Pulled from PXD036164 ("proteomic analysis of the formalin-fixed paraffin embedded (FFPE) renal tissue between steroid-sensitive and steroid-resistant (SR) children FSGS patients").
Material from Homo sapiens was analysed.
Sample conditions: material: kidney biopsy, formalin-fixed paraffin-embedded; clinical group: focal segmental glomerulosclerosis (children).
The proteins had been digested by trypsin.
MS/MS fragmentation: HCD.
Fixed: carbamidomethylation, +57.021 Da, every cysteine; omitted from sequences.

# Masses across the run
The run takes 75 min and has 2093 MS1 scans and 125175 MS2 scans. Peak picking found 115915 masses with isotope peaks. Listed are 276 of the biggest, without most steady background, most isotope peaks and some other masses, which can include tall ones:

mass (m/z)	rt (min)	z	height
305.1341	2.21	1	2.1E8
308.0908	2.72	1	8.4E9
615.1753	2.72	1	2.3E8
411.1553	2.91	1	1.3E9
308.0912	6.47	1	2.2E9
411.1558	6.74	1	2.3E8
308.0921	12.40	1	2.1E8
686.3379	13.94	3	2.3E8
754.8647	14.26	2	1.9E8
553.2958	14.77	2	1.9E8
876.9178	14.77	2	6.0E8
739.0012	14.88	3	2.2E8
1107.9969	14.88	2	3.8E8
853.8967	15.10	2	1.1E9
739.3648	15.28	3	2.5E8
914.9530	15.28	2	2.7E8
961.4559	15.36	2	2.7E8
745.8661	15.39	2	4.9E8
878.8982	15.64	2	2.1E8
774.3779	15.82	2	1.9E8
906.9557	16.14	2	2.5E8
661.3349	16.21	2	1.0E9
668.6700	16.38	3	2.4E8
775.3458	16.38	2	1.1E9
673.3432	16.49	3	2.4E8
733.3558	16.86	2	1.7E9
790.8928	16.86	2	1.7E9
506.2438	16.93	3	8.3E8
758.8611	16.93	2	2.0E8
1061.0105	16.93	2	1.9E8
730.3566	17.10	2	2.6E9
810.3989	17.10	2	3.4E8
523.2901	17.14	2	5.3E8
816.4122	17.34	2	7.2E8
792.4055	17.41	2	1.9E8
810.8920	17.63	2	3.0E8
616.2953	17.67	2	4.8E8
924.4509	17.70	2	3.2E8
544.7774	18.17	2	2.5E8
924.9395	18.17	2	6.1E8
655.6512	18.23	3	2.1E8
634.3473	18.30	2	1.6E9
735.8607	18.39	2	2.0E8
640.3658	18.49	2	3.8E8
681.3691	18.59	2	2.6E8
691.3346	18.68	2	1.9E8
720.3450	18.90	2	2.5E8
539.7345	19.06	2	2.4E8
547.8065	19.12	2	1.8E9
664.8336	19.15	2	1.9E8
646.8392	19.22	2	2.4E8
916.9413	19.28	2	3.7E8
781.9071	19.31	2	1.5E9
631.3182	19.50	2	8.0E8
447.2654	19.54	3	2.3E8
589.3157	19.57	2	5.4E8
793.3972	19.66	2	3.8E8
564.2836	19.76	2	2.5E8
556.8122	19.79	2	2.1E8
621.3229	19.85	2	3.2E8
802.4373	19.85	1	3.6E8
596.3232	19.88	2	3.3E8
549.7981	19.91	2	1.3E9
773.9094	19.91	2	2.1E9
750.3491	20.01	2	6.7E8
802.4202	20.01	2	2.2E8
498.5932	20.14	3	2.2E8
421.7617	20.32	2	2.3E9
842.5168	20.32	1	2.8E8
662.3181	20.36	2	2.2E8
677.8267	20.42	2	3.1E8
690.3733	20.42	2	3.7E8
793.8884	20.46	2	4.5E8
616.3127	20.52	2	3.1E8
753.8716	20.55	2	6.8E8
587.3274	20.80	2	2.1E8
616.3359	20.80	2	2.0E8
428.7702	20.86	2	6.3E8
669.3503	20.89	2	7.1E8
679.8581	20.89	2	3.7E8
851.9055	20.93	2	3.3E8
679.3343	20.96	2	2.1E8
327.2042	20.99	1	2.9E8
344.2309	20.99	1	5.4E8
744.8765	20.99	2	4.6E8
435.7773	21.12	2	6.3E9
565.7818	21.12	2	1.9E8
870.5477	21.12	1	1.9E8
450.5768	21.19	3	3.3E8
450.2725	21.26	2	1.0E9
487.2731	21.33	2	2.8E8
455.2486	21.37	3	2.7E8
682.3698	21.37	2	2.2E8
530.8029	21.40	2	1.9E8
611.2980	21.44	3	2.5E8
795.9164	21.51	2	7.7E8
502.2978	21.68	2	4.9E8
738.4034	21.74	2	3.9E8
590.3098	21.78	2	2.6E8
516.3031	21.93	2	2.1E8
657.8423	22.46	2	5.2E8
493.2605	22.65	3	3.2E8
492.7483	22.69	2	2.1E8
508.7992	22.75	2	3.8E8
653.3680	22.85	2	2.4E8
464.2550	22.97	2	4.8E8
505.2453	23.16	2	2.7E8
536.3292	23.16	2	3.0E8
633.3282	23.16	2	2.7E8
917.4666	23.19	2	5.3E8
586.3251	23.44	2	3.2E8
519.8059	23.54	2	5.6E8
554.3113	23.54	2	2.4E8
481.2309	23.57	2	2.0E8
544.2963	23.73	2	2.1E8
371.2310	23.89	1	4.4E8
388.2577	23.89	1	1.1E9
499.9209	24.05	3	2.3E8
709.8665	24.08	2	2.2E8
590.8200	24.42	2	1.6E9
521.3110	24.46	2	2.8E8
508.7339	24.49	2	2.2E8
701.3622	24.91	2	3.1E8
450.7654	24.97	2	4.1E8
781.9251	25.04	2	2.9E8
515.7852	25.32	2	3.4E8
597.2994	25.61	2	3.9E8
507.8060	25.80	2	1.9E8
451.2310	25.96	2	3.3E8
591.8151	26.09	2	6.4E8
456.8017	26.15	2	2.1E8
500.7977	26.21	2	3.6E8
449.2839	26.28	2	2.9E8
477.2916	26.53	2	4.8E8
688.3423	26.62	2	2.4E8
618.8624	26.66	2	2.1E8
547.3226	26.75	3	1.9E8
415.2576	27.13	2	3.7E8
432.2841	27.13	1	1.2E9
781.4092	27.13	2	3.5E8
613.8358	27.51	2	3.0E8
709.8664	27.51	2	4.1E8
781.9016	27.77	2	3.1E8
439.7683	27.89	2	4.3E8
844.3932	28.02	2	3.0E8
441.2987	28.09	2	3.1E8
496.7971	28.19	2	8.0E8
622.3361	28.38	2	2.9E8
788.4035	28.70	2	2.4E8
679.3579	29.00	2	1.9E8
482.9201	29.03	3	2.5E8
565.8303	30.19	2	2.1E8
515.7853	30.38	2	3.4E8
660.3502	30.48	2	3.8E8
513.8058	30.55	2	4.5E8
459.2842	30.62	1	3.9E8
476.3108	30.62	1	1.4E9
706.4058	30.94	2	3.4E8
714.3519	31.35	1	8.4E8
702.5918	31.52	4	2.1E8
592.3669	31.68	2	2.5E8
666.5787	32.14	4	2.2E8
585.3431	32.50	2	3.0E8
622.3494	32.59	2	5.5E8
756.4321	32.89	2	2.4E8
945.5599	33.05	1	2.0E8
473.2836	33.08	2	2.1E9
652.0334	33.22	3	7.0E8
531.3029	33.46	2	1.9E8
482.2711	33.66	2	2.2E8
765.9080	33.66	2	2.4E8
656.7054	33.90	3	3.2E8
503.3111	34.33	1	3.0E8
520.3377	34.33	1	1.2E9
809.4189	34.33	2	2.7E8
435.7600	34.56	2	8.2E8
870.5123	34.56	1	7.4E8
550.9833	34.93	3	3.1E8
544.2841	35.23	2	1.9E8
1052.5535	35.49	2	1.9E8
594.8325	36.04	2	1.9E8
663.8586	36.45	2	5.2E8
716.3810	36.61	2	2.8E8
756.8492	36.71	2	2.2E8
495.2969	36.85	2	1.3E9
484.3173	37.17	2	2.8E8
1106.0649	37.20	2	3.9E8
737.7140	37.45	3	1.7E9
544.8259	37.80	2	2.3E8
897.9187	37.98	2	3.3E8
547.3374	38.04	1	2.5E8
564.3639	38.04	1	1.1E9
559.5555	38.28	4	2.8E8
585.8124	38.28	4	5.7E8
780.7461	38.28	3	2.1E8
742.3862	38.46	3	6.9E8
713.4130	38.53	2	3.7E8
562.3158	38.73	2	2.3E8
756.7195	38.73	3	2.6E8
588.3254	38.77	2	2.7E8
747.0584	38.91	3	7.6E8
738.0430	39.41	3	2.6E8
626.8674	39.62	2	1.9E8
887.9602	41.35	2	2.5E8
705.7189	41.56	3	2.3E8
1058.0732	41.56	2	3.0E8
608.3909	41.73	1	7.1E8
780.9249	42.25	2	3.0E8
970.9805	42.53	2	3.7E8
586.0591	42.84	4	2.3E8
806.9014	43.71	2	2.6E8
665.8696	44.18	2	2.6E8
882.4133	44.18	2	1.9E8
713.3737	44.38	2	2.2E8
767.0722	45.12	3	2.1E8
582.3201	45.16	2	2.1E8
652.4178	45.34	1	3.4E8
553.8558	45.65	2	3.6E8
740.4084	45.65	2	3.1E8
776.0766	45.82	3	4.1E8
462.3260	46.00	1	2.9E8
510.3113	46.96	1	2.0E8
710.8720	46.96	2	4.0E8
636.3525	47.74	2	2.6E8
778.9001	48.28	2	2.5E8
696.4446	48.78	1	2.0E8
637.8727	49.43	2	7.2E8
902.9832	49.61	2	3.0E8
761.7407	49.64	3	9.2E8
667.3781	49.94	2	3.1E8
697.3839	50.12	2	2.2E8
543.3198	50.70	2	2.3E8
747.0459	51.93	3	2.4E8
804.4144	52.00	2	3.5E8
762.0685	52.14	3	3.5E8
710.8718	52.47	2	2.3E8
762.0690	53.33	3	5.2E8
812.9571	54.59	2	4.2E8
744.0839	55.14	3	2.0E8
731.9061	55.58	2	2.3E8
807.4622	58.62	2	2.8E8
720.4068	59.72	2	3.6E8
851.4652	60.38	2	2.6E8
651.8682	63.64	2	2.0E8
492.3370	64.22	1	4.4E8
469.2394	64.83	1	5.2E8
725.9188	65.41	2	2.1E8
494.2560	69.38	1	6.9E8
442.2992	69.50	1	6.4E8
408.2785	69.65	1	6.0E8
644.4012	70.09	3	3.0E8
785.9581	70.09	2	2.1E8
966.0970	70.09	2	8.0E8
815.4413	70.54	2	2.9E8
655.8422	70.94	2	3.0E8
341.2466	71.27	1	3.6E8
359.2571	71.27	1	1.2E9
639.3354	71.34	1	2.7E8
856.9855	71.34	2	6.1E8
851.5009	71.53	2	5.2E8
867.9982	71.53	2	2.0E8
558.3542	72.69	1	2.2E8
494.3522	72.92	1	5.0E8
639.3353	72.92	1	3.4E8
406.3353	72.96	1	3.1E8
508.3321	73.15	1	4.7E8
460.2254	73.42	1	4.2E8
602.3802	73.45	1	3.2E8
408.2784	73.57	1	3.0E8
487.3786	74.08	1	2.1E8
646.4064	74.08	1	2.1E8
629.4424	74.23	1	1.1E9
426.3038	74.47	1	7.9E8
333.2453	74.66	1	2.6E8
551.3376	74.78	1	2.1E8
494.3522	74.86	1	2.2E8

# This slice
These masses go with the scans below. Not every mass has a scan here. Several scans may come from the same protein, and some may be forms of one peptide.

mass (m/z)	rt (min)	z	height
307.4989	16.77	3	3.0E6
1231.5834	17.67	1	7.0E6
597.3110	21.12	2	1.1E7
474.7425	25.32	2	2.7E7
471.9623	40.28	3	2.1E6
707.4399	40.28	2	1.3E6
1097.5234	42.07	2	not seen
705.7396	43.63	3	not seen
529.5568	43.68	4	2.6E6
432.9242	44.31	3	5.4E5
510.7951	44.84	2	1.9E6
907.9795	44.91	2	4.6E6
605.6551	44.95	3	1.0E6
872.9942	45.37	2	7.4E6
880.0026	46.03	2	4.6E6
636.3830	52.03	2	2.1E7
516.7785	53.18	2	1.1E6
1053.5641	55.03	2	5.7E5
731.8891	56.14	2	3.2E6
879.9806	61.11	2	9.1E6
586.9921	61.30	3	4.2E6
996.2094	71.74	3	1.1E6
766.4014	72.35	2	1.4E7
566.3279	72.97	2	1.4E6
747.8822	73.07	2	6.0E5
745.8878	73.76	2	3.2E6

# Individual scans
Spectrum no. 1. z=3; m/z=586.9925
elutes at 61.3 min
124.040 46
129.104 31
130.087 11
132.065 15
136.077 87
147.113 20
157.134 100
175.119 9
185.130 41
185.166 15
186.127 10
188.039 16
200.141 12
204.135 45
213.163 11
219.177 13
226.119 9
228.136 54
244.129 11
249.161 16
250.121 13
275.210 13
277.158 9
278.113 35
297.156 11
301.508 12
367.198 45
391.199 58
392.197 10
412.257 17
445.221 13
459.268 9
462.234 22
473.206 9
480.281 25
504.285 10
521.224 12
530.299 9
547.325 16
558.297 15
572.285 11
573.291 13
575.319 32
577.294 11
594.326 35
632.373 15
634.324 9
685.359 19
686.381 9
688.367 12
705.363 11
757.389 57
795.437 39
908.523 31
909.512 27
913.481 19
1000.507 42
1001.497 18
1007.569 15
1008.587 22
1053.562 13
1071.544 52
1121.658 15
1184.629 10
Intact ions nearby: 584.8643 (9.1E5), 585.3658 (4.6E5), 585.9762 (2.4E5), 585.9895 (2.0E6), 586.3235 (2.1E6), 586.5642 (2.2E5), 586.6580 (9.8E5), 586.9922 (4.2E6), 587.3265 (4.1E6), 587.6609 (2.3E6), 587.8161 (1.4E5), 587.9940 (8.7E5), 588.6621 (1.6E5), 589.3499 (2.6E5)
Putative peptide: AILNYIASK[Formyl]YNLYGK
Confidence: highly likely, 90%
Assigned peaks: 147.113 y1 | 204.135 y2 | 367.198 y3 | 480.281 y4 | 594.326 y5 | 757.389 y6 | 913.481 y7 | 1000.507 y8 | 1071.544 y9 | 1184.629 y10 | 185.130 b2 | 412.257 b4 | 575.319 b5 | 129.104 y1-H2O | 130.087 y1-NH3 | 577.294 y5-NH3 | 558.297 b5-NH3 | 688.367 b12-NH3++ | 157.134 a2 | 547.325 a5 | 200.141 internal-LN-CO | 226.119 internal-SK[Formyl]-H2O | 228.136 internal-LN | 244.129 internal-SK[Formyl] | 249.161 internal-YI-CO | 250.121 internal-NY-CO | 277.158 internal-YI | 278.113 internal-NY | 391.199 internal-LNY | 462.234 internal-NYIA | 504.285 internal-ILNY | 136.077 immonium Y

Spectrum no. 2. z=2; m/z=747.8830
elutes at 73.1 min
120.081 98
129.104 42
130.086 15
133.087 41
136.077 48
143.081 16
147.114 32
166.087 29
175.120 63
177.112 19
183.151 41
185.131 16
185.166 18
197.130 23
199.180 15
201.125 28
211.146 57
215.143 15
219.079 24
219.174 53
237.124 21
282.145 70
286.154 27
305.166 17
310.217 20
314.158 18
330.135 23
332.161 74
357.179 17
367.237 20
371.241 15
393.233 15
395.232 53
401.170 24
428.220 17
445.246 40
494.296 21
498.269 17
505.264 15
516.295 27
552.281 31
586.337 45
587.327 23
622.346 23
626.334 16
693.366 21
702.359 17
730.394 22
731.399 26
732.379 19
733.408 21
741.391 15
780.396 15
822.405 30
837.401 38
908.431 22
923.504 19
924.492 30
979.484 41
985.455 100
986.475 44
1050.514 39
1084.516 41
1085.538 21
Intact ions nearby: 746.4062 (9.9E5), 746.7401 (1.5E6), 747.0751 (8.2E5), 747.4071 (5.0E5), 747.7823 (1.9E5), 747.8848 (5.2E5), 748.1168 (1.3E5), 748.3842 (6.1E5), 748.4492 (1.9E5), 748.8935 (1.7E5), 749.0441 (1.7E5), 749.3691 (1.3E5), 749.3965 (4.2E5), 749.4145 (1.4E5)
Putative peptide: W[Dioxidation]LLAAAGVEFEEK
Confidence: highly likely, 90%
Assigned peaks: 147.114 y1 | 837.401 y7 | 908.431 y8 | 979.484 y9 | 1050.514 y10 | 332.161 b2 | 445.246 b3 | 587.327 b5 | 129.104 y1-H2O | 130.086 y1-NH3 | 498.269 b4-H2O | 357.179 internal-AGVE | 120.081 immonium F

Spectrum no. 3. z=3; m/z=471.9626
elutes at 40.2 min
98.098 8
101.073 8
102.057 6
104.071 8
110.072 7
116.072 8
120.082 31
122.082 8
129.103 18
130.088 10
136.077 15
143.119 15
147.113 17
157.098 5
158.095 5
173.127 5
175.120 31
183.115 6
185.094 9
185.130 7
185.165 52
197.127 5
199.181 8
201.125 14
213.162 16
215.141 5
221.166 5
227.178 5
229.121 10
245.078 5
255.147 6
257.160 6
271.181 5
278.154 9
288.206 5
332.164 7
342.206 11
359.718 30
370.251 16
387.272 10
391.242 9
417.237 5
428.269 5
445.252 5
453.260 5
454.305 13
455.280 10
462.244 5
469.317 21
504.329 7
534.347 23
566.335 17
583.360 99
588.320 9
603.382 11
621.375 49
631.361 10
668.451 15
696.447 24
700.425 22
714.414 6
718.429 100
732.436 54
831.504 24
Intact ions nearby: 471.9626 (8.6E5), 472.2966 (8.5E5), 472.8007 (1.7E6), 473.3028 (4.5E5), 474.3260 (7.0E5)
Putative peptide: K[Methyl]QVVNIPSFIVR
Confidence: highly likely, 85%
Assigned peaks: 175.120 y1 | 387.272 y3 | 534.347 y4 | 621.375 y5 | 718.429 y6 | 359.718 y6++ | 831.504 y7 | 271.181 b2 | 370.251 b3 | 469.317 b4 | 583.360 b5 | 696.447 b6 | 158.095 y1-NH3 | 257.160 y2-NH3 | 700.425 y6-H2O | 566.335 b5-NH3 | 668.451 a6 | 157.098 internal-PS-CO | 185.094 internal-PS | 185.165 internal-IV-CO | 213.162 internal-IV | 332.164 internal-PSF | 101.073 immonium Q | 120.082 immonium F

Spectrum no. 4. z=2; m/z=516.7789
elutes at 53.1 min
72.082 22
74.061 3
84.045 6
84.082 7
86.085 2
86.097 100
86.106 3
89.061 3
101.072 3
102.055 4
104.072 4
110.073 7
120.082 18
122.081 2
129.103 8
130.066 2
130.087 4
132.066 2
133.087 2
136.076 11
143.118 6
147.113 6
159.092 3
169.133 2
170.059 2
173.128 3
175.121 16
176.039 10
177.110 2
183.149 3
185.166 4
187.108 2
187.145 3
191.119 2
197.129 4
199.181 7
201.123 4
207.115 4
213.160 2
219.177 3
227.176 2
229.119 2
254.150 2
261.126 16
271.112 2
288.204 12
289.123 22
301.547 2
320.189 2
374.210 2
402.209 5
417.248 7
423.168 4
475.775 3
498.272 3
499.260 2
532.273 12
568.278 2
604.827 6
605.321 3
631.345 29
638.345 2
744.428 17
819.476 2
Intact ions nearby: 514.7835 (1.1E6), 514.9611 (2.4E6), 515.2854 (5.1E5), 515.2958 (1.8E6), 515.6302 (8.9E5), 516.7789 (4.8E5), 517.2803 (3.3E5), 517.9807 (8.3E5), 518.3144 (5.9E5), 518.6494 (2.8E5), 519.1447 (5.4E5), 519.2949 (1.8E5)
Putative peptide: [Formyl]-M[Oxidation]LLVDELR
Confidence: highly likely, 90%
Assigned peaks: 175.121 y1 | 288.204 y2 | 417.248 y3 | 532.273 y4 | 631.345 y5 | 744.428 y6 | 176.039 b1 | 289.123 b2 | 402.209 b3 | 271.112 b2-H2O | 261.126 a2 | 374.210 a3 | 185.166 internal-LV-CO | 199.181 internal-LL-CO | 213.160 internal-LV | 227.176 internal-LL | 72.082 immonium V | 84.045 immonium E-H2O | 86.097 immonium L/I | 102.055 immonium E

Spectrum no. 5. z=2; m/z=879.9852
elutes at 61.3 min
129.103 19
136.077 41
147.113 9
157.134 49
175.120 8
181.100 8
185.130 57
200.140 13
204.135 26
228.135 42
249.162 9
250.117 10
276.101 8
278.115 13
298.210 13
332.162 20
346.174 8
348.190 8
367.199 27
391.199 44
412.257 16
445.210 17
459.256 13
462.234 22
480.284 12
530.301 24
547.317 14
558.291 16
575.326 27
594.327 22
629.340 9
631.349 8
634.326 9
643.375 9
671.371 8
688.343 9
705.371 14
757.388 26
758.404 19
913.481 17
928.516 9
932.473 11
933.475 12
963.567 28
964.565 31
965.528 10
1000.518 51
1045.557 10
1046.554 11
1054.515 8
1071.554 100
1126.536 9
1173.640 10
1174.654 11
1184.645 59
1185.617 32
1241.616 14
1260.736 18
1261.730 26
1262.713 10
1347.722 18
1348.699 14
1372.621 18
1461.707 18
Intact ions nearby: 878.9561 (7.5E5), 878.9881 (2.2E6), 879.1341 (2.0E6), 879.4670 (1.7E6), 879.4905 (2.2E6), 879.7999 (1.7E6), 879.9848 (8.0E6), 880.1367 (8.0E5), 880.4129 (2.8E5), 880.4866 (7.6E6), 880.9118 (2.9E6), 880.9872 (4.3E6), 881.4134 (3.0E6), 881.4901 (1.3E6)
Same neutral mass as scan 1, at another charge and at about the same time. The peaks in common include that scan's y3, y4, y5, y6, y7, y8, y9 and y10.
Putative peptide: AILNYIASK[Formyl]YNLYGK
Confidence: highly likely, 90%
Assigned peaks: 147.113 y1 | 204.135 y2 | 367.199 y3 | 480.284 y4 | 594.327 y5 | 757.388 y6 | 913.481 y7 | 1000.518 y8 | 1071.554 y9 | 1184.645 y10 | 185.130 b2 | 412.257 b4 | 575.326 b5 | 129.103 y1-H2O | 558.291 b5-NH3 | 157.134 a2 | 200.140 internal-LN-CO | 228.135 internal-LN | 278.115 internal-NY | 391.199 internal-LNY | 462.234 internal-NYIA | 136.077 immonium Y

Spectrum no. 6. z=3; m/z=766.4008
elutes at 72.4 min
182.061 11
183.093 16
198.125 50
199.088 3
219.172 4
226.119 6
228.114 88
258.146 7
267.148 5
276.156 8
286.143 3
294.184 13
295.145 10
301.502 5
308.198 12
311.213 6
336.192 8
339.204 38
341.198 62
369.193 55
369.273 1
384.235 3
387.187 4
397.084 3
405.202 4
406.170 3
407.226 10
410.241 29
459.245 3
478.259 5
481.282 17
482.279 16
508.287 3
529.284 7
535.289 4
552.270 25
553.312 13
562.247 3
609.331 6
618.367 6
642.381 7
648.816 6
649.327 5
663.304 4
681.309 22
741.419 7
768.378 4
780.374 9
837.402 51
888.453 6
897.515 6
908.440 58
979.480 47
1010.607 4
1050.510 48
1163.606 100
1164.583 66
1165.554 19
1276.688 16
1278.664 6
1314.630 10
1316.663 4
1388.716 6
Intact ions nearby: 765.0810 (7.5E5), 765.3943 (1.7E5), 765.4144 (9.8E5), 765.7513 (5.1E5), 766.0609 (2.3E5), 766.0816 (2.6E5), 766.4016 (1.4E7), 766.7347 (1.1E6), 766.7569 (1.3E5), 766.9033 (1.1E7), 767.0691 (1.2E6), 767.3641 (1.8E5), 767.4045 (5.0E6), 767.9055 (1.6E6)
Putative peptide: GRM[Oxidation]ESTRWLLAAAGVEFEEK with an M+1 precursor
Confidence: highly likely, 90%
Assigned peaks: 276.156 y2 | 405.202 y3 | 552.270 y4 | 681.309 y5 | 780.374 y6 | 837.402 y7 | 908.440 y8 | 979.480 y9 | 1050.510 y10 | 1163.606 y11 | 1276.688 y12 | 1388.716 b12 | 258.146 y2-H2O | 387.187 y3-H2O | 663.304 y5-H2O | 286.143 internal-GVE

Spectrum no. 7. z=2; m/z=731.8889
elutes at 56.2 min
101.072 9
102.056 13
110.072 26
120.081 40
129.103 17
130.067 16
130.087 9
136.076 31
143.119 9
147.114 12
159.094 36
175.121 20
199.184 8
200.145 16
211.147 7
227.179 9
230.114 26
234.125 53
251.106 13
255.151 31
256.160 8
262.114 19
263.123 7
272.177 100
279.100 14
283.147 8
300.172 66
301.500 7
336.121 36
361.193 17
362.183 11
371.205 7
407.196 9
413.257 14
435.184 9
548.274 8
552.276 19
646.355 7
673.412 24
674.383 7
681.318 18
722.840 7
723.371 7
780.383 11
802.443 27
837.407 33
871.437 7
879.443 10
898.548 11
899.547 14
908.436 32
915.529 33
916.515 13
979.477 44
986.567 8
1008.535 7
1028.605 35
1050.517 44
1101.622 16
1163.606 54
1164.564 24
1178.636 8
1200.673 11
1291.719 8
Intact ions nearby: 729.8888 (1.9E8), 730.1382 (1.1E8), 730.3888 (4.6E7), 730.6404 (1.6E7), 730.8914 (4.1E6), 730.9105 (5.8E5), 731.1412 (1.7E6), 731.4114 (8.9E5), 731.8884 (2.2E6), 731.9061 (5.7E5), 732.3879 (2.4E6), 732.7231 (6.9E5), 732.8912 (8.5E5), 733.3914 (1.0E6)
Against scan 2, the neutral mass is about 31.99 Da lighter. Recurring here: scan 2's y1, y7, y8, y9 and y10. Moved by the same mass: that scan's b2 to 300.172, b3 to 413.257.
Putative peptide: WLLAAAGVEFEEK
Confidence: almost certain, 99%
Assigned peaks: 147.114 y1 | 552.276 y4 | 681.318 y5 | 780.383 y6 | 837.407 y7 | 908.436 y8 | 979.477 y9 | 1050.517 y10 | 1163.606 y11 | 300.172 b2 | 413.257 b3 | 129.103 y1-H2O | 130.087 y1-NH3 | 272.177 a2 | 723.371 parent-NH3++ | 227.179 internal-LL | 102.056 immonium E | 120.081 immonium F | 159.094 immonium W
Likely also present: DYGVLLEGSGLALR, 2+, precursor 731.91. Ions: 175.121 y1 | 279.100 b2 | 336.121 b3 | 548.274 b5 | 802.443 y8 | 915.529 y9

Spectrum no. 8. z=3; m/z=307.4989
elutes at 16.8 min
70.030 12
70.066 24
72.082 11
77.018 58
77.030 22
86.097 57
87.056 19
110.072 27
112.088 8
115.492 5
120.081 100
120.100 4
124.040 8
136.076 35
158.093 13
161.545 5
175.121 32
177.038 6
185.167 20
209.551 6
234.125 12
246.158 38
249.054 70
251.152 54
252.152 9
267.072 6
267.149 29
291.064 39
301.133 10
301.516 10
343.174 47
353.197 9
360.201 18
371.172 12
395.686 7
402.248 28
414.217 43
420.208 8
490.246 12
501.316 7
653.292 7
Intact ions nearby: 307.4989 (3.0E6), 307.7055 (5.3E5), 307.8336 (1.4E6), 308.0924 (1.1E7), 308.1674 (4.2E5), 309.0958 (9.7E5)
Putative peptide: LHYFNAR
Confidence: highly likely, 95%
Assigned peaks: 175.121 y1 | 246.158 y2 | 360.201 y3 | 251.152 b2 | 414.217 b3 | 158.093 y1-NH3 | 343.174 y3-NH3 | 490.246 y4-NH3 | 395.686 y6-NH3++ | 301.133 internal-HY | 86.097 immonium L/I | 87.056 immonium N | 110.072 immonium H | 112.088 immonium R-NH3 | 120.081 immonium F | 136.076 immonium Y

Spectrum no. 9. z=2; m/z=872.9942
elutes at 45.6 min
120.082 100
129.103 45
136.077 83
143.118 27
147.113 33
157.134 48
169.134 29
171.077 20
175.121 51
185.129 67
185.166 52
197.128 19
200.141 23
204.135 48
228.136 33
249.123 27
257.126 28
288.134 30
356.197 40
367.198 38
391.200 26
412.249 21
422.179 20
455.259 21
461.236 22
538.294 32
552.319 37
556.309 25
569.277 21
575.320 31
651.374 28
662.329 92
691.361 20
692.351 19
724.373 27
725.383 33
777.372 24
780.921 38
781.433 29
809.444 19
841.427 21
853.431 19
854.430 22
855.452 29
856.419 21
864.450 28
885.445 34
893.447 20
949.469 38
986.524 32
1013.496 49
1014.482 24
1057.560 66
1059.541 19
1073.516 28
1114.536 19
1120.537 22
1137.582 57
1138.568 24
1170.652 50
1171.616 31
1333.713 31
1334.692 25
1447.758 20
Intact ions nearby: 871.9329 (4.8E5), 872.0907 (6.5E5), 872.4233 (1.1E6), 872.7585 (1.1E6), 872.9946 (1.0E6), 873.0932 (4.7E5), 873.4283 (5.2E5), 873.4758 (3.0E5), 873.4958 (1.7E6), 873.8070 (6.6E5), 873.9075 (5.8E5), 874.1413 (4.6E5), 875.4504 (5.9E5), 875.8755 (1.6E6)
Relative to scan 1, this peptide measures about 13.98 Da lighter. The peaks in common include that scan's b2, b4, b5, y1, y2 and y3. Shifted by that mass: scan 1's y8 to 986.524, y9 to 1057.560, y10 to 1170.652.
Putative peptide: AILNYIASK[Methyl]YNLYGK
Confidence: more likely than not, 80%
Assigned peaks: 147.113 y1 | 204.135 y2 | 367.198 y3 | 986.524 y8 | 1057.560 y9 | 1170.652 y10 | 1333.713 y11 | 1447.758 y12 | 724.373 y12++ | 780.921 y13++ | 185.129 b2 | 412.249 b4 | 575.320 b5 | 129.103 y1-H2O | 157.134 a2 | 391.200 internal-LNY | 136.077 immonium Y

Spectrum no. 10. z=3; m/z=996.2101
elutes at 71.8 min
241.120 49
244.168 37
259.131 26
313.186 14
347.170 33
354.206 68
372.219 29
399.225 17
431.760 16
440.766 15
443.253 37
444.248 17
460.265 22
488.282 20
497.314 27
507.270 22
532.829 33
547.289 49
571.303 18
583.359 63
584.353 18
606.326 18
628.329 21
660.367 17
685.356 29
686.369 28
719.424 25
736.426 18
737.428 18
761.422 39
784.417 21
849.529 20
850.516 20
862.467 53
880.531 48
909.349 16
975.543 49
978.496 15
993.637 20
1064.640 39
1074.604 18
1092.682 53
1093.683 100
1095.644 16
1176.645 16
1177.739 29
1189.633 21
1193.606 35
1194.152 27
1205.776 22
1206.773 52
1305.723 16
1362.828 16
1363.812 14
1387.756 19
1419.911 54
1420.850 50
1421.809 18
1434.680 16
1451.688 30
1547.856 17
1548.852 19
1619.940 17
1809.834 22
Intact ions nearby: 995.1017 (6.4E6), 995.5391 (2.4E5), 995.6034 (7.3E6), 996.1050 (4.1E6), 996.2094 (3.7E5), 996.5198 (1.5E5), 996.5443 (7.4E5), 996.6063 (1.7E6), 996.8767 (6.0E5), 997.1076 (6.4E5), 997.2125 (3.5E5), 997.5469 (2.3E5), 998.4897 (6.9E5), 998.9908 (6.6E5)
Putative peptide: K[Methyl]QNVVPTVLALGSDVDM[Oxidation]DVLTTLSLGDR
Confidence: highly likely, 85%
Assigned peaks: 347.170 y3 | 547.289 y5 | 660.367 y6 | 761.422 y7 | 862.467 y8 | 975.543 y9 | 488.282 y9++ | 1074.604 y10 | 1189.633 y11 | 1451.688 y13 | 1809.834 y17 | 583.359 b5 | 880.531 b8 | 440.766 b8++ | 497.314 b9++ | 1064.640 b10 | 532.829 b10++ | 1177.739 b11 | 1434.680 y13-NH3 | 1193.606 y23-H2O++ | 431.760 b8-H2O++ | 313.186 internal-NVV

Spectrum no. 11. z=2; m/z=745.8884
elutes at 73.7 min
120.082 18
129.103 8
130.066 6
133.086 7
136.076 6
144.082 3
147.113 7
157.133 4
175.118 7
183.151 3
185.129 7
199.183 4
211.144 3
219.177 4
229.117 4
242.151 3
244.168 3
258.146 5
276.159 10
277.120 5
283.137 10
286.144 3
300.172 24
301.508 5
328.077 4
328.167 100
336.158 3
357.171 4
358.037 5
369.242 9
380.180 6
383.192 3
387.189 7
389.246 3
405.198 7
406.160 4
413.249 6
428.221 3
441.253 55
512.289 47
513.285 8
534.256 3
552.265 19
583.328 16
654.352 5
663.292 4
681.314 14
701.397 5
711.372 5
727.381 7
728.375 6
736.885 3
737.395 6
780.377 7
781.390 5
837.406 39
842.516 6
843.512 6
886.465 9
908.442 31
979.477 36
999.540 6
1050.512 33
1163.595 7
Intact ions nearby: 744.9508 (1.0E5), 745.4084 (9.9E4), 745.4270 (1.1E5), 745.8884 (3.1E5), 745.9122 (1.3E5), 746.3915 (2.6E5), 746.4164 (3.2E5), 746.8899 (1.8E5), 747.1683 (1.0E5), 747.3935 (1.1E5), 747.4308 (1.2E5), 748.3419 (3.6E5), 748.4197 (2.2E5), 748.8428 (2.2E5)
Against scan 7, the neutral mass is about 28.00 Da heavier. Recurring here: that scan's y4, y5, y6, y7, y8, y9, y10 and y11. Moved by the same mass: that scan's b2 to 328.167, b3 to 441.253.
Putative peptide: [Formyl]-WLLAAAGVEFEEK
Confidence: highly likely, 90%
Assigned peaks: 147.113 y1 | 276.159 y2 | 405.198 y3 | 552.265 y4 | 681.314 y5 | 780.377 y6 | 837.406 y7 | 908.442 y8 | 979.477 y9 | 1050.512 y10 | 1163.595 y11 | 328.167 b2 | 441.253 b3 | 512.289 b4 | 583.328 b5 | 654.352 b6 | 711.372 b7 | 129.103 y1-H2O | 258.146 y2-H2O | 387.189 y3-H2O | 534.256 y4-H2O | 663.292 y5-H2O | 300.172 a2 | 413.249 a3 | 736.885 parent-H2O++ | 157.133 internal-LA-CO | 185.129 internal-LA | 229.117 internal-VE | 277.120 internal-EF | 406.160 internal-EFE | 120.082 immonium F

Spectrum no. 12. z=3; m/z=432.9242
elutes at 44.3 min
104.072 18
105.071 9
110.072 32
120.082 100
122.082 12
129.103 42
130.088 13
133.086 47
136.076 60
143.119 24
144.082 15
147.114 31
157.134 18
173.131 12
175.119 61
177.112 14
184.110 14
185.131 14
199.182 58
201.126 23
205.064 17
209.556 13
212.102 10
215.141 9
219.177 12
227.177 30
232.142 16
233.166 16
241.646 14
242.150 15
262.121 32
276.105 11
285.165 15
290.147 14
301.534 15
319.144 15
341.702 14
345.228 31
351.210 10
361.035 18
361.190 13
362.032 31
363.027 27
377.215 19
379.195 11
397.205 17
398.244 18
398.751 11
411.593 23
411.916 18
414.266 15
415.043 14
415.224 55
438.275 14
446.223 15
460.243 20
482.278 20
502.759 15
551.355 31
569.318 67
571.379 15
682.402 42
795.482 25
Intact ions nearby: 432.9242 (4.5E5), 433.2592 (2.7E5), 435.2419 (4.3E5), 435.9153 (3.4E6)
Putative peptide: M[Oxidation]GALLLLSHLGR
Confidence: almost certain, 99%
Assigned peaks: 175.119 y1 | 232.142 y2 | 345.228 y3 | 482.278 y4 | 241.646 y4++ | 569.318 y5 | 285.165 y5++ | 682.402 y6 | 341.702 y6++ | 795.482 y7 | 398.244 y7++ | 205.064 b2 | 276.105 b3 | 438.275 b5-CH4SO | 551.355 b6-CH4SO | 242.150 internal-GAL | 110.072 immonium H

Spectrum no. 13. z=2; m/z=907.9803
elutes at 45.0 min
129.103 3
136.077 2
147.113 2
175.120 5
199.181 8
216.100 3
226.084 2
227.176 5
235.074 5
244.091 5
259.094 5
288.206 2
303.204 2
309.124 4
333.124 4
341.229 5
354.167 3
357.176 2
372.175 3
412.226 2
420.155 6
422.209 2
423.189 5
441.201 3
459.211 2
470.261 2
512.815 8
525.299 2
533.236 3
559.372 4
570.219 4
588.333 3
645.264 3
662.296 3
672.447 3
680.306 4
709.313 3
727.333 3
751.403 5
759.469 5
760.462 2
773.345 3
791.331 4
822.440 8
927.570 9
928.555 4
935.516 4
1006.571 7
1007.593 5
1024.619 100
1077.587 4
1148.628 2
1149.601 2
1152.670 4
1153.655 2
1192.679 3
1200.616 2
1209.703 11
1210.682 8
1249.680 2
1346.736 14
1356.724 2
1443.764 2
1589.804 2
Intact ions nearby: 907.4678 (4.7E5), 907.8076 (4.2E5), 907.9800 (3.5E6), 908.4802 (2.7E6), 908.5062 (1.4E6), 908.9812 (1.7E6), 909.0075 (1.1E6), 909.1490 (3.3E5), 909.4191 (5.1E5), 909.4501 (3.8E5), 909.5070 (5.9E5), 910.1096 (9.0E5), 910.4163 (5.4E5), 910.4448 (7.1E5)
Putative peptide: EELSM[Oxidation]GQPPASLGTLLR
Confidence: almost certain, 99%
Assigned peaks: 175.120 y1 | 288.206 y2 | 672.447 y6 | 759.469 y7 | 927.570 y9 | 1024.619 y10 | 512.815 y10++ | 1152.670 y11 | 1209.703 y12 | 1356.724 y13 | 1443.764 y14 | 259.094 b2 | 372.175 b3 | 459.211 b4 | 791.331 b7 | 1007.593 y10-NH3 | 1192.679 y12-NH3 | 354.167 b3-H2O | 441.201 b4-H2O | 645.264 b6-H2O | 727.333 b7-CH4SO | 199.181 internal-LL-CO | 227.176 internal-LL | 235.074 internal-SM[Oxidation] | 333.124 internal-M[Oxidation]GQ | 420.155 internal-SM[Oxidation]GQ

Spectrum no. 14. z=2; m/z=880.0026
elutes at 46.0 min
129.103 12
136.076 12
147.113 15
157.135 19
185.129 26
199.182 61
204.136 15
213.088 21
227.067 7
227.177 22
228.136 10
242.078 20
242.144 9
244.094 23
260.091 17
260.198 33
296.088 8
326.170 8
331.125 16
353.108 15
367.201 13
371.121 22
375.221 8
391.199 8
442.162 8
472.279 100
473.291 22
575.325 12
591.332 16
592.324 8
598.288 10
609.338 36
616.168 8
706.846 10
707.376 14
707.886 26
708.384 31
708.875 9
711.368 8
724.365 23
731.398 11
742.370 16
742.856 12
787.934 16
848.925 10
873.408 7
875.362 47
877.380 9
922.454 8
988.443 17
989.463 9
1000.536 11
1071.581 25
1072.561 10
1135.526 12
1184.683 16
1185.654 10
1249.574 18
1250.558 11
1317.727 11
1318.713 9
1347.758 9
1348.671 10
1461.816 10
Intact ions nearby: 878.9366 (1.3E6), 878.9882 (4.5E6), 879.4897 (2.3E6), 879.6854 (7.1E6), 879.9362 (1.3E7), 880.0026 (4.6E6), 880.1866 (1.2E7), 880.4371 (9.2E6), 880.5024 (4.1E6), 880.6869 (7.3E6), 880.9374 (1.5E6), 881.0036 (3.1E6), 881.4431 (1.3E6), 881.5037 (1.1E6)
Same precursor as scan 5, but 15 min earlier. A modification may sit on another residue here, which would move the fragments between the two sites. Shared peaks include scan 5's b2, b5, y1, y2, y3 and y8.
Putative peptide: AILNYIASK[Dimethyl]YNLYGK
Confidence: more likely than not, 80%
Assigned peaks: 147.113 y1 | 204.136 y2 | 367.201 y3 | 1000.536 y8 | 1071.581 y9 | 1184.683 y10 | 1347.758 y11 | 731.398 y12++ | 787.934 y13++ | 185.129 b2 | 575.325 b5 | 129.103 y1-H2O | 157.135 a2 | 136.076 immonium Y

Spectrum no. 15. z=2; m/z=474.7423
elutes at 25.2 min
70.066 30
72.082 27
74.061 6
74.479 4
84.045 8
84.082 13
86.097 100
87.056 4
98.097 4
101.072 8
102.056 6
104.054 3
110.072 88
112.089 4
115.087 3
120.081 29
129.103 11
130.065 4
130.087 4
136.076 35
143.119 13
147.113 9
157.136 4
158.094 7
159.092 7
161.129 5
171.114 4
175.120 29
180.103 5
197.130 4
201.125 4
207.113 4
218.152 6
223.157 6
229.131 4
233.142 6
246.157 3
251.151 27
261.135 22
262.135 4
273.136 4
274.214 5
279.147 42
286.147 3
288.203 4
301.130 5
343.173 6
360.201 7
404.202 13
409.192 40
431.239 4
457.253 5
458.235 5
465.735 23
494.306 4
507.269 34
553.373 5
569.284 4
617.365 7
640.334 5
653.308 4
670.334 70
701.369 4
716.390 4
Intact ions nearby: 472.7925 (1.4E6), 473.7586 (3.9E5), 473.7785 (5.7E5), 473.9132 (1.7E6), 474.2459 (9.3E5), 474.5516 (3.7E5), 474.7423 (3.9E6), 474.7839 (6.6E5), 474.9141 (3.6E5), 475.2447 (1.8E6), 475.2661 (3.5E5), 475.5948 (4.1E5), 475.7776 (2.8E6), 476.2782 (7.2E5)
Against scan 8, this peptide measures about 28.00 Da heavier. Recurring here: scan 8's y1, y2 and y3. Shifted by that mass: scan 8's b2 to 279.147.
Putative peptide: [Formyl]-LHYFNAR
Confidence: highly likely, 85%
Assigned peaks: 175.120 y1 | 246.157 y2 | 360.201 y3 | 507.269 y4 | 670.334 y5 | 404.202 y6++ | 279.147 b2 | 158.094 y1-NH3 | 229.131 y2-NH3 | 343.173 y3-NH3 | 653.308 y5-NH3 | 261.135 b2-H2O | 251.151 a2 | 465.735 parent-H2O++ | 273.136 internal-HY-CO | 301.130 internal-HY | 86.097 immonium L/I | 87.056 immonium N | 110.072 immonium H | 112.089 immonium R-NH3 | 120.081 immonium F | 136.076 immonium Y

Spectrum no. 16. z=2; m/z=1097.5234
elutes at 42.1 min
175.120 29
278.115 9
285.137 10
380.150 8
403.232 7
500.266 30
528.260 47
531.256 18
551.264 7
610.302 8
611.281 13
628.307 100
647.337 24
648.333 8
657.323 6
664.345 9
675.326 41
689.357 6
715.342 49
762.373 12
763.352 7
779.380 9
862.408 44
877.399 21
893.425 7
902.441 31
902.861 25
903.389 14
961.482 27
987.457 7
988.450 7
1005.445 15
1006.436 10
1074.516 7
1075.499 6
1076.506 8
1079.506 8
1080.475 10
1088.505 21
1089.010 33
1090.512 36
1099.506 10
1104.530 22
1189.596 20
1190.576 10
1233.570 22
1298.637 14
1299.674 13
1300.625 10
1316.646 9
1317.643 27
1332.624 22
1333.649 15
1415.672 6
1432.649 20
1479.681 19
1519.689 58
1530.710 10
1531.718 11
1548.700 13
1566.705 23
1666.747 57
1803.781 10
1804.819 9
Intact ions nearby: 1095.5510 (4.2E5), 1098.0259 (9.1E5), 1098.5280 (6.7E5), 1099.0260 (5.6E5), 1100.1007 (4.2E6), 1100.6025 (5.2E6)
Putative peptide: YGGLHFSDQVEVFSPPGSDR
Confidence: almost certain, 99%
Assigned peaks: 175.120 y1 | 531.256 y5 | 628.307 y6 | 715.342 y7 | 862.408 y8 | 961.482 y9 | 1090.512 y10 | 1189.596 y11 | 1317.643 y12 | 1432.649 y13 | 1519.689 y14 | 1666.747 y15 | 987.457 y18++ | 278.115 b3 | 528.260 b5 | 675.326 b6 | 877.399 b8 | 1005.445 b9 | 1104.530 b10 | 1233.570 b11 | 1332.624 b12 | 1479.681 b13 | 1566.705 b14 | 610.302 y6-H2O | 611.281 y6-NH3 | 1300.625 y12-NH3 | 1415.672 y13-NH3 | 893.425 y16-H2O++ | 657.323 b6-H2O | 1548.700 b14-H2O | 500.266 a5 | 1088.505 parent-H2O++ | 1089.010 parent-NH3++ | 285.137 internal-HF

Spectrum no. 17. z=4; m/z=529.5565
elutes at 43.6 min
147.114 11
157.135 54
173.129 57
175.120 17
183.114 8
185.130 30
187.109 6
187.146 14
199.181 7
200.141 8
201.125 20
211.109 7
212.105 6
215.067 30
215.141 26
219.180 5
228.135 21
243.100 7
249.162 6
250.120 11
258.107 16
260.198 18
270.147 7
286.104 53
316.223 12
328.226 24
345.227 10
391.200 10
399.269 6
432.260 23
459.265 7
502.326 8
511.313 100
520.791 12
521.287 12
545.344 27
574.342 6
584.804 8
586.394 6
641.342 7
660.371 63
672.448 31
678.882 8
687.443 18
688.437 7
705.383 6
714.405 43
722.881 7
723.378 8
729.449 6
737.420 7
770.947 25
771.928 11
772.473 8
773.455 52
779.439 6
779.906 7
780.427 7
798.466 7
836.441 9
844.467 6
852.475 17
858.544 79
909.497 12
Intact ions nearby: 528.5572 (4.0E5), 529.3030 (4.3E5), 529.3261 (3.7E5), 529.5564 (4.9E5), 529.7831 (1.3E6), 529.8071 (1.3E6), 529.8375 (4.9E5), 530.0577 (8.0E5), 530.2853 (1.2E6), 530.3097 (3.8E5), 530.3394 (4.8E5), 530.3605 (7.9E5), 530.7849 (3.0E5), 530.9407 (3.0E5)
Putative peptide: AILNYIASK[Methyl]YNLYGK[Methyl]DIK
Confidence: more likely than not, 65%
Not ruled out: AILNYIASK[Methyl]YNLYGKD[Methyl]IK (less likely, 20%)
The doubt is over which residue is modified.
Assigned peaks, assuming the first: 147.114 y1 | 260.198 y2 | 737.420 y6 | 678.882 y11++ | 714.405 y12++ | 770.947 y13++ | 852.475 y14++ | 909.497 y15++ | 185.130 b2 | 157.135 a2

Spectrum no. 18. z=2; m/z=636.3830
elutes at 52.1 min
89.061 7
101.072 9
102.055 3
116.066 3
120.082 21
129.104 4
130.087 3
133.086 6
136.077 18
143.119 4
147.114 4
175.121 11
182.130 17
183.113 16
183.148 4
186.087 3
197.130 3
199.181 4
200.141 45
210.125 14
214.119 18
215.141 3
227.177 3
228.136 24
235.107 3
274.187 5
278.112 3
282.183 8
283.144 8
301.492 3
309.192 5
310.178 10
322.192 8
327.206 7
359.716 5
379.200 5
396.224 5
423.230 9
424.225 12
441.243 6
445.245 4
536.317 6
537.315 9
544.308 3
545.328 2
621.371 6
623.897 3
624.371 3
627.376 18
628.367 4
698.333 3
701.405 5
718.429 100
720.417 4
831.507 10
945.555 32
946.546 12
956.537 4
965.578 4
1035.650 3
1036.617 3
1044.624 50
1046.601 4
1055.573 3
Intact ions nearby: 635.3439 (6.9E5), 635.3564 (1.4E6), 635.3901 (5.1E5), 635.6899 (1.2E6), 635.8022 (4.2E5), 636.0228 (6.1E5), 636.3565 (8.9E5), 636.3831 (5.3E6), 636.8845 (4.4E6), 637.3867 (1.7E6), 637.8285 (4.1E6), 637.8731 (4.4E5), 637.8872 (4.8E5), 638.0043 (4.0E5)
Against scan 3, this peptide measures about 142.11 Da lighter. Recurring here: scan 3's y1, y5, y6, y6++ and y7. Moved by the same mass: that scan's b3 to 228.136 (b2 here), b4 to 327.206 (b3 here), b5 to 441.243 (b4 here).
Putative peptide: QVVNIPSFIVR
Confidence: almost certain, 99%
Assigned peaks: 175.121 y1 | 274.187 y2 | 621.371 y5 | 718.429 y6 | 359.716 y6++ | 831.507 y7 | 945.555 y8 | 1044.624 y9 | 228.136 b2 | 327.206 b3 | 441.243 b4 | 701.405 y6-NH3 | 210.125 b2-H2O | 309.192 b3-H2O | 310.178 b3-NH3 | 423.230 b4-H2O | 424.225 b4-NH3 | 536.317 b5-H2O | 720.417 b7-H2O | 101.072 a1 | 200.141 a2 | 627.376 parent-H2O++ | 214.119 internal-VN | 235.107 internal-SF | 445.245 internal-IPSF | 120.082 immonium F

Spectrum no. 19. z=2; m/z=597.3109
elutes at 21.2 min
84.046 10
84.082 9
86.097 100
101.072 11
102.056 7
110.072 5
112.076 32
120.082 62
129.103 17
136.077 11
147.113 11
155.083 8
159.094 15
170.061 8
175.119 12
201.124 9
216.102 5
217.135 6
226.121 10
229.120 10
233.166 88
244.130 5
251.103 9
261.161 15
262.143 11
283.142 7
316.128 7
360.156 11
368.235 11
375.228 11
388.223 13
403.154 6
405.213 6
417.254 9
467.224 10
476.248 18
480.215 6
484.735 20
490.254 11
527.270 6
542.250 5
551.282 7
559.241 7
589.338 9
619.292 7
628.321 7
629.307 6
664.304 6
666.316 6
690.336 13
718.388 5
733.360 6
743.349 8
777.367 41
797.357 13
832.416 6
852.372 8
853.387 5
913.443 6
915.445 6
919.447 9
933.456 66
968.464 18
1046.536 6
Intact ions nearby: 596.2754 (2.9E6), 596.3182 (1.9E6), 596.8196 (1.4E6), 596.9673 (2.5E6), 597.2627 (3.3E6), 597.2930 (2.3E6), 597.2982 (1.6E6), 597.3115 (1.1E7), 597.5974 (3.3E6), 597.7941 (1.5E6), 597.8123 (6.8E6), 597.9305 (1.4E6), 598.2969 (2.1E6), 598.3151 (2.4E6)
Putative peptide: FIK[Formyl]SAEDLDK
Confidence: highly likely, 90%
Assigned peaks: 147.113 y1 | 262.143 y2 | 375.228 y3 | 490.254 y4 | 619.292 y5 | 690.336 y6 | 777.367 y7 | 933.456 y8 | 467.224 y8++ | 1046.536 y9 | 261.161 b2 | 417.254 b3 | 129.103 y1-H2O | 244.130 y2-H2O | 915.445 b8-NH3 | 233.166 a2 | 201.124 internal-DL-CO | 229.120 internal-DL | 84.046 immonium E-H2O | 84.082 immonium K-NH3 | 86.097 immonium L/I | 102.056 immonium E | 120.082 immonium F

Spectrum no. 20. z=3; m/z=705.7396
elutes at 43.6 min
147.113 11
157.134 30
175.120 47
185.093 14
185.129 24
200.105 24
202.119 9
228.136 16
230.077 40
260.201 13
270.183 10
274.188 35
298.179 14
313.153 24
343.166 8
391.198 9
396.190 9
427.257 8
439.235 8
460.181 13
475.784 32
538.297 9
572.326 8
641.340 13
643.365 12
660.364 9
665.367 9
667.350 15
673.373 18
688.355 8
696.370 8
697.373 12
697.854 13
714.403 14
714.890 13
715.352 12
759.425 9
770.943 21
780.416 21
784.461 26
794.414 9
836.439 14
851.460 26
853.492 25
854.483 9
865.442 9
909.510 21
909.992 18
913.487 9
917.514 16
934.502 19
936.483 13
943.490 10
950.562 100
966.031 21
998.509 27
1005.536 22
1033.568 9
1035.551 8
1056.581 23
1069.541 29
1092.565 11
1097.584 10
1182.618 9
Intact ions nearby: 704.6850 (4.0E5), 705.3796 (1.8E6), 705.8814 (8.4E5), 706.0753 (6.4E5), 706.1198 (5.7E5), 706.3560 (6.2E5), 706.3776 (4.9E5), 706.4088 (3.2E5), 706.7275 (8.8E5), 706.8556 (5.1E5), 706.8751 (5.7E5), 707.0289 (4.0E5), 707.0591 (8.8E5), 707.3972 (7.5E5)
Putative peptide: AILNYIASK[Methyl]YNLYGK[Methyl]DIK
Confidence: less likely, 25%
Not ruled out: AILNYIASK[Methyl]YNLYGKD[Methyl]IK (less likely, 5%); AILNYIASKYNLYGK[Methyl]D[Methyl]IK (less likely, 5%)
The doubt is over which residue is modified.
Assigned peaks, assuming the first: 147.113 y1 | 260.201 y2 | 714.403 y12++ | 770.943 y13++ | 909.510 y15++ | 966.031 y16++ | 185.129 b2 | 759.425 b7 | 157.134 a2

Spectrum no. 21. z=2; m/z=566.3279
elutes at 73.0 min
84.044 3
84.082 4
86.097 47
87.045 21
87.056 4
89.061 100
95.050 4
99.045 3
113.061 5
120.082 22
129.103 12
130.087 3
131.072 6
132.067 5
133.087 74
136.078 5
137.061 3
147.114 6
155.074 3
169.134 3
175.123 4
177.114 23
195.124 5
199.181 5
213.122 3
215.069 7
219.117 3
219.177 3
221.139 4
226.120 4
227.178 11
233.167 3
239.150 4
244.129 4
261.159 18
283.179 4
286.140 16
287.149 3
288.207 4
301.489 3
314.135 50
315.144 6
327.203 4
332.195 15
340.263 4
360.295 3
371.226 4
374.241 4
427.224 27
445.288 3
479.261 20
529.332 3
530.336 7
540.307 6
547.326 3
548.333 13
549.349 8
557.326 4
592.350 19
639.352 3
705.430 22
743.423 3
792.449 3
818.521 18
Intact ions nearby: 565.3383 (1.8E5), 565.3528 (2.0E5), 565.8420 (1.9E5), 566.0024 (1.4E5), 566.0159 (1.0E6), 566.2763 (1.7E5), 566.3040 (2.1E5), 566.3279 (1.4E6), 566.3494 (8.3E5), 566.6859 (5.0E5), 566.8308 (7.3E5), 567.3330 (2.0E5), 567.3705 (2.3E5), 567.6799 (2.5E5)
Putative peptide: [Formyl]-DAVLLLFANK
Confidence: highly likely, 90%
Assigned peaks: 147.114 y1 | 261.159 y2 | 332.195 y3 | 479.261 y4 | 592.350 y5 | 705.430 y6 | 818.521 y7 | 215.069 b2 | 314.135 b3 | 427.224 b4 | 540.307 b5 | 129.103 y1-H2O | 130.087 y1-NH3 | 244.129 y2-NH3 | 286.140 a3 | 557.326 parent-H2O++ | 199.181 internal-LL-CO | 219.117 internal-FA | 227.178 internal-LL | 340.263 internal-LLL | 445.288 internal-LLFA | 84.082 immonium K-NH3 | 86.097 immonium L/I | 87.056 immonium N | 120.082 immonium F

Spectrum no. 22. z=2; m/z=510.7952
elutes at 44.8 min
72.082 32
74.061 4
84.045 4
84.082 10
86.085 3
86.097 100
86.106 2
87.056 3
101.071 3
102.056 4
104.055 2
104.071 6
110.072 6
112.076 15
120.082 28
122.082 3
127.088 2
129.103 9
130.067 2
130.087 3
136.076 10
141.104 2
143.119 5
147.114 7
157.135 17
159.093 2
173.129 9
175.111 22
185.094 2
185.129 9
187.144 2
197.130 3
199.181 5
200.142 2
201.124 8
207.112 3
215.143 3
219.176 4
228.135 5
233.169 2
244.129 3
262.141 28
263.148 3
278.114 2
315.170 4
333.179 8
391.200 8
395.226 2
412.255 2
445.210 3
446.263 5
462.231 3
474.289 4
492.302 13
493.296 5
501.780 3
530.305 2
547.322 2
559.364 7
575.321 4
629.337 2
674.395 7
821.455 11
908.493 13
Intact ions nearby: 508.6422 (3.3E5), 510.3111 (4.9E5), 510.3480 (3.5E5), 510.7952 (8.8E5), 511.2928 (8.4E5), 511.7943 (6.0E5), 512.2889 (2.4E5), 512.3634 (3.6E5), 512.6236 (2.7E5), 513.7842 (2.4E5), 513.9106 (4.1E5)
Compared with scan 1, the neutral mass is about 738.38 Da lighter. Recurring here: that scan's b2, b4 and b5.
Putative peptide: AILNYIASK[Formyl]
Confidence: about even, 55%
Not ruled out: AILNYIAS[Formyl]K (less likely, 35%)
The doubt is over which residue is modified.
Assigned peaks, assuming the first: 175.111 y1 | 262.141 y2 | 333.179 y3 | 446.263 y4 | 185.129 b2 | 412.255 b4 | 575.321 b5 | 244.129 y2-H2O | 315.170 y3-H2O | 395.226 b4-NH3 | 157.135 a2 | 547.322 a5 | 228.135 internal-LN | 278.114 internal-NY | 391.200 internal-LNY | 86.097 immonium L/I | 87.056 immonium N | 136.076 immonium Y

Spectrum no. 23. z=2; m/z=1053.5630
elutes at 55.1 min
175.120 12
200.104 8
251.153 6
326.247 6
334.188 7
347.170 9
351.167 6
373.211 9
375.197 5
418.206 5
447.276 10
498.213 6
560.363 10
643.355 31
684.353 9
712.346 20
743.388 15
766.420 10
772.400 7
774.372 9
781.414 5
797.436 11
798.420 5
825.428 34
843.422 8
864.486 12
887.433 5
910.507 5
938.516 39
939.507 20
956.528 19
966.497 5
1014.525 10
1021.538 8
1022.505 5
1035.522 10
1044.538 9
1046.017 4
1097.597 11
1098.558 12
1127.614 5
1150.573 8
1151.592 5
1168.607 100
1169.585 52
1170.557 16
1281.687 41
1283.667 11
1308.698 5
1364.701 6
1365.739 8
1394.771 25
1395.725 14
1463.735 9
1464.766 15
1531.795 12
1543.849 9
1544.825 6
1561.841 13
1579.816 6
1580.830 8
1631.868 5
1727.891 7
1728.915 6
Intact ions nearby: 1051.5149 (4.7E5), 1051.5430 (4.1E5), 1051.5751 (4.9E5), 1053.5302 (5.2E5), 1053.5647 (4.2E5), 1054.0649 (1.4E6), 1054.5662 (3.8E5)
Putative peptide: SSGFPVHLLPDIAEPGSVAGR
Confidence: almost certain, 99%
Assigned peaks: 175.120 y1 | 643.355 y7 | 772.400 y8 | 956.528 y10 | 1168.607 y12 | 1281.687 y13 | 1394.771 y14 | 766.420 y15++ | 864.486 y17++ | 712.346 b7 | 825.428 b8 | 938.516 b9 | 966.497 b20++ | 939.507 y10-NH3 | 1151.592 y12-NH3 | 684.353 a7 | 797.436 a8 | 1044.538 parent-H2O++ | 251.153 internal-HL | 334.188 internal-PVH | 447.276 internal-PVHL

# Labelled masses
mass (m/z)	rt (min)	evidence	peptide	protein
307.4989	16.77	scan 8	LHYFNAR	GSTA1
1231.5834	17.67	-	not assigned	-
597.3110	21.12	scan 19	FIK[Formyl]SAEDLDK	GSTA1 (or a close relative)
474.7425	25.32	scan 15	[Formyl]-LHYFNAR	GSTA1
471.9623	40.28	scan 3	K[Methyl]QVVNIPSFIVR	RPS9
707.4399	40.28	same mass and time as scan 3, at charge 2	K[Methyl]QVVNIPSFIVR	RPS9
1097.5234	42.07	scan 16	YGGLHFSDQVEVFSPPGSDR	COL6A2
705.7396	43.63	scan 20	AILNYIASK[Methyl]YNLYGK[Methyl]DIK (only a guess)	GSTA1 (or a close relative), if the peptide is right
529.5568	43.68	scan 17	AILNYIASK[Methyl]YNLYGK[Methyl]DIK (uncertain)	GSTA1 (or a close relative), if the peptide is right
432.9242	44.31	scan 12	M[Oxidation]GALLLLSHLGR	SLC22A12
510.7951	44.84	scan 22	AILNYIASK[Formyl] (site uncertain)	GSTA1 (or a close relative)
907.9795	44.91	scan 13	EELSM[Oxidation]GQPPASLGTLLR	SLC22A12
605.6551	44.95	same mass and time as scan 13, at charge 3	EELSM[Oxidation]GQPPASLGTLLR	SLC22A12
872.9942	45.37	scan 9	AILNYIASK[Methyl]YNLYGK (uncertain)	GSTA1 (or a close relative), if the peptide is right
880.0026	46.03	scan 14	AILNYIASK[Dimethyl]YNLYGK (uncertain)	GSTA1 (or a close relative), if the peptide is right
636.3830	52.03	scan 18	QVVNIPSFIVR	RPS9
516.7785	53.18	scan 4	[Formyl]-M[Oxidation]LLVDELR	ARF4
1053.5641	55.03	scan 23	SSGFPVHLLPDIAEPGSVAGR	SHPK
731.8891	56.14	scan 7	WLLAAAGVEFEEK	GSTA1 (or a close relative)
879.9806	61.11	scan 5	AILNYIASK[Formyl]YNLYGK	GSTA1 (or a close relative)
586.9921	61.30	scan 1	AILNYIASK[Formyl]YNLYGK	GSTA1 (or a close relative)
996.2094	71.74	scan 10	K[Methyl]QNVVPTVLALGSDVDM[Oxidation]DVLTTLSLGDR	COL6A2
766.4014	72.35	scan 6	GRM[Oxidation]ESTRWLLAAAGVEFEEK with an M+1 precursor	GSTA1
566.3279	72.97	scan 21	[Formyl]-DAVLLLFANK	ARF4
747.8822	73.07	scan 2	W[Dioxidation]LLAAAGVEFEEK	GSTA1 (or a close relative)
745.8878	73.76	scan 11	[Formyl]-WLLAAAGVEFEEK	GSTA1 (or a close relative)

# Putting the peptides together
- Scans 1, 2, 5, 6, 7, 8, 11, 15, 19 and 22: 6 peptides of Glutathione S-transferase A1 (GSTA1, P08263). These scans cover residues 7-43 and 70-84 of its 222 residues. 4 of the peptides could also come from a close relative. Scans 9, 14, 17 and 20 may belong here too.
- Scans 3 and 18: 2 peptides of Small ribosomal subunit protein uS4 (RPS9, P46781). These scans cover residues 139-150 of its 194 residues.
- Scans 4 and 21: 2 peptides of ADP-ribosylation factor 4 (ARF4, P18085). These scans cover residues 110-127 of its 180 residues.
- Scans 10 and 16: 2 peptides of Collagen alpha-2(VI) chain (COL6A2, P12110). These scans cover residues 96-115 and 966-993 of its 1019 residues.
- Scans 12 and 13: 2 peptides of Solute carrier family 22 member 12 (SLC22A12, Q96S37). These scans cover residues 326-342 and 394-405 of its 553 residues.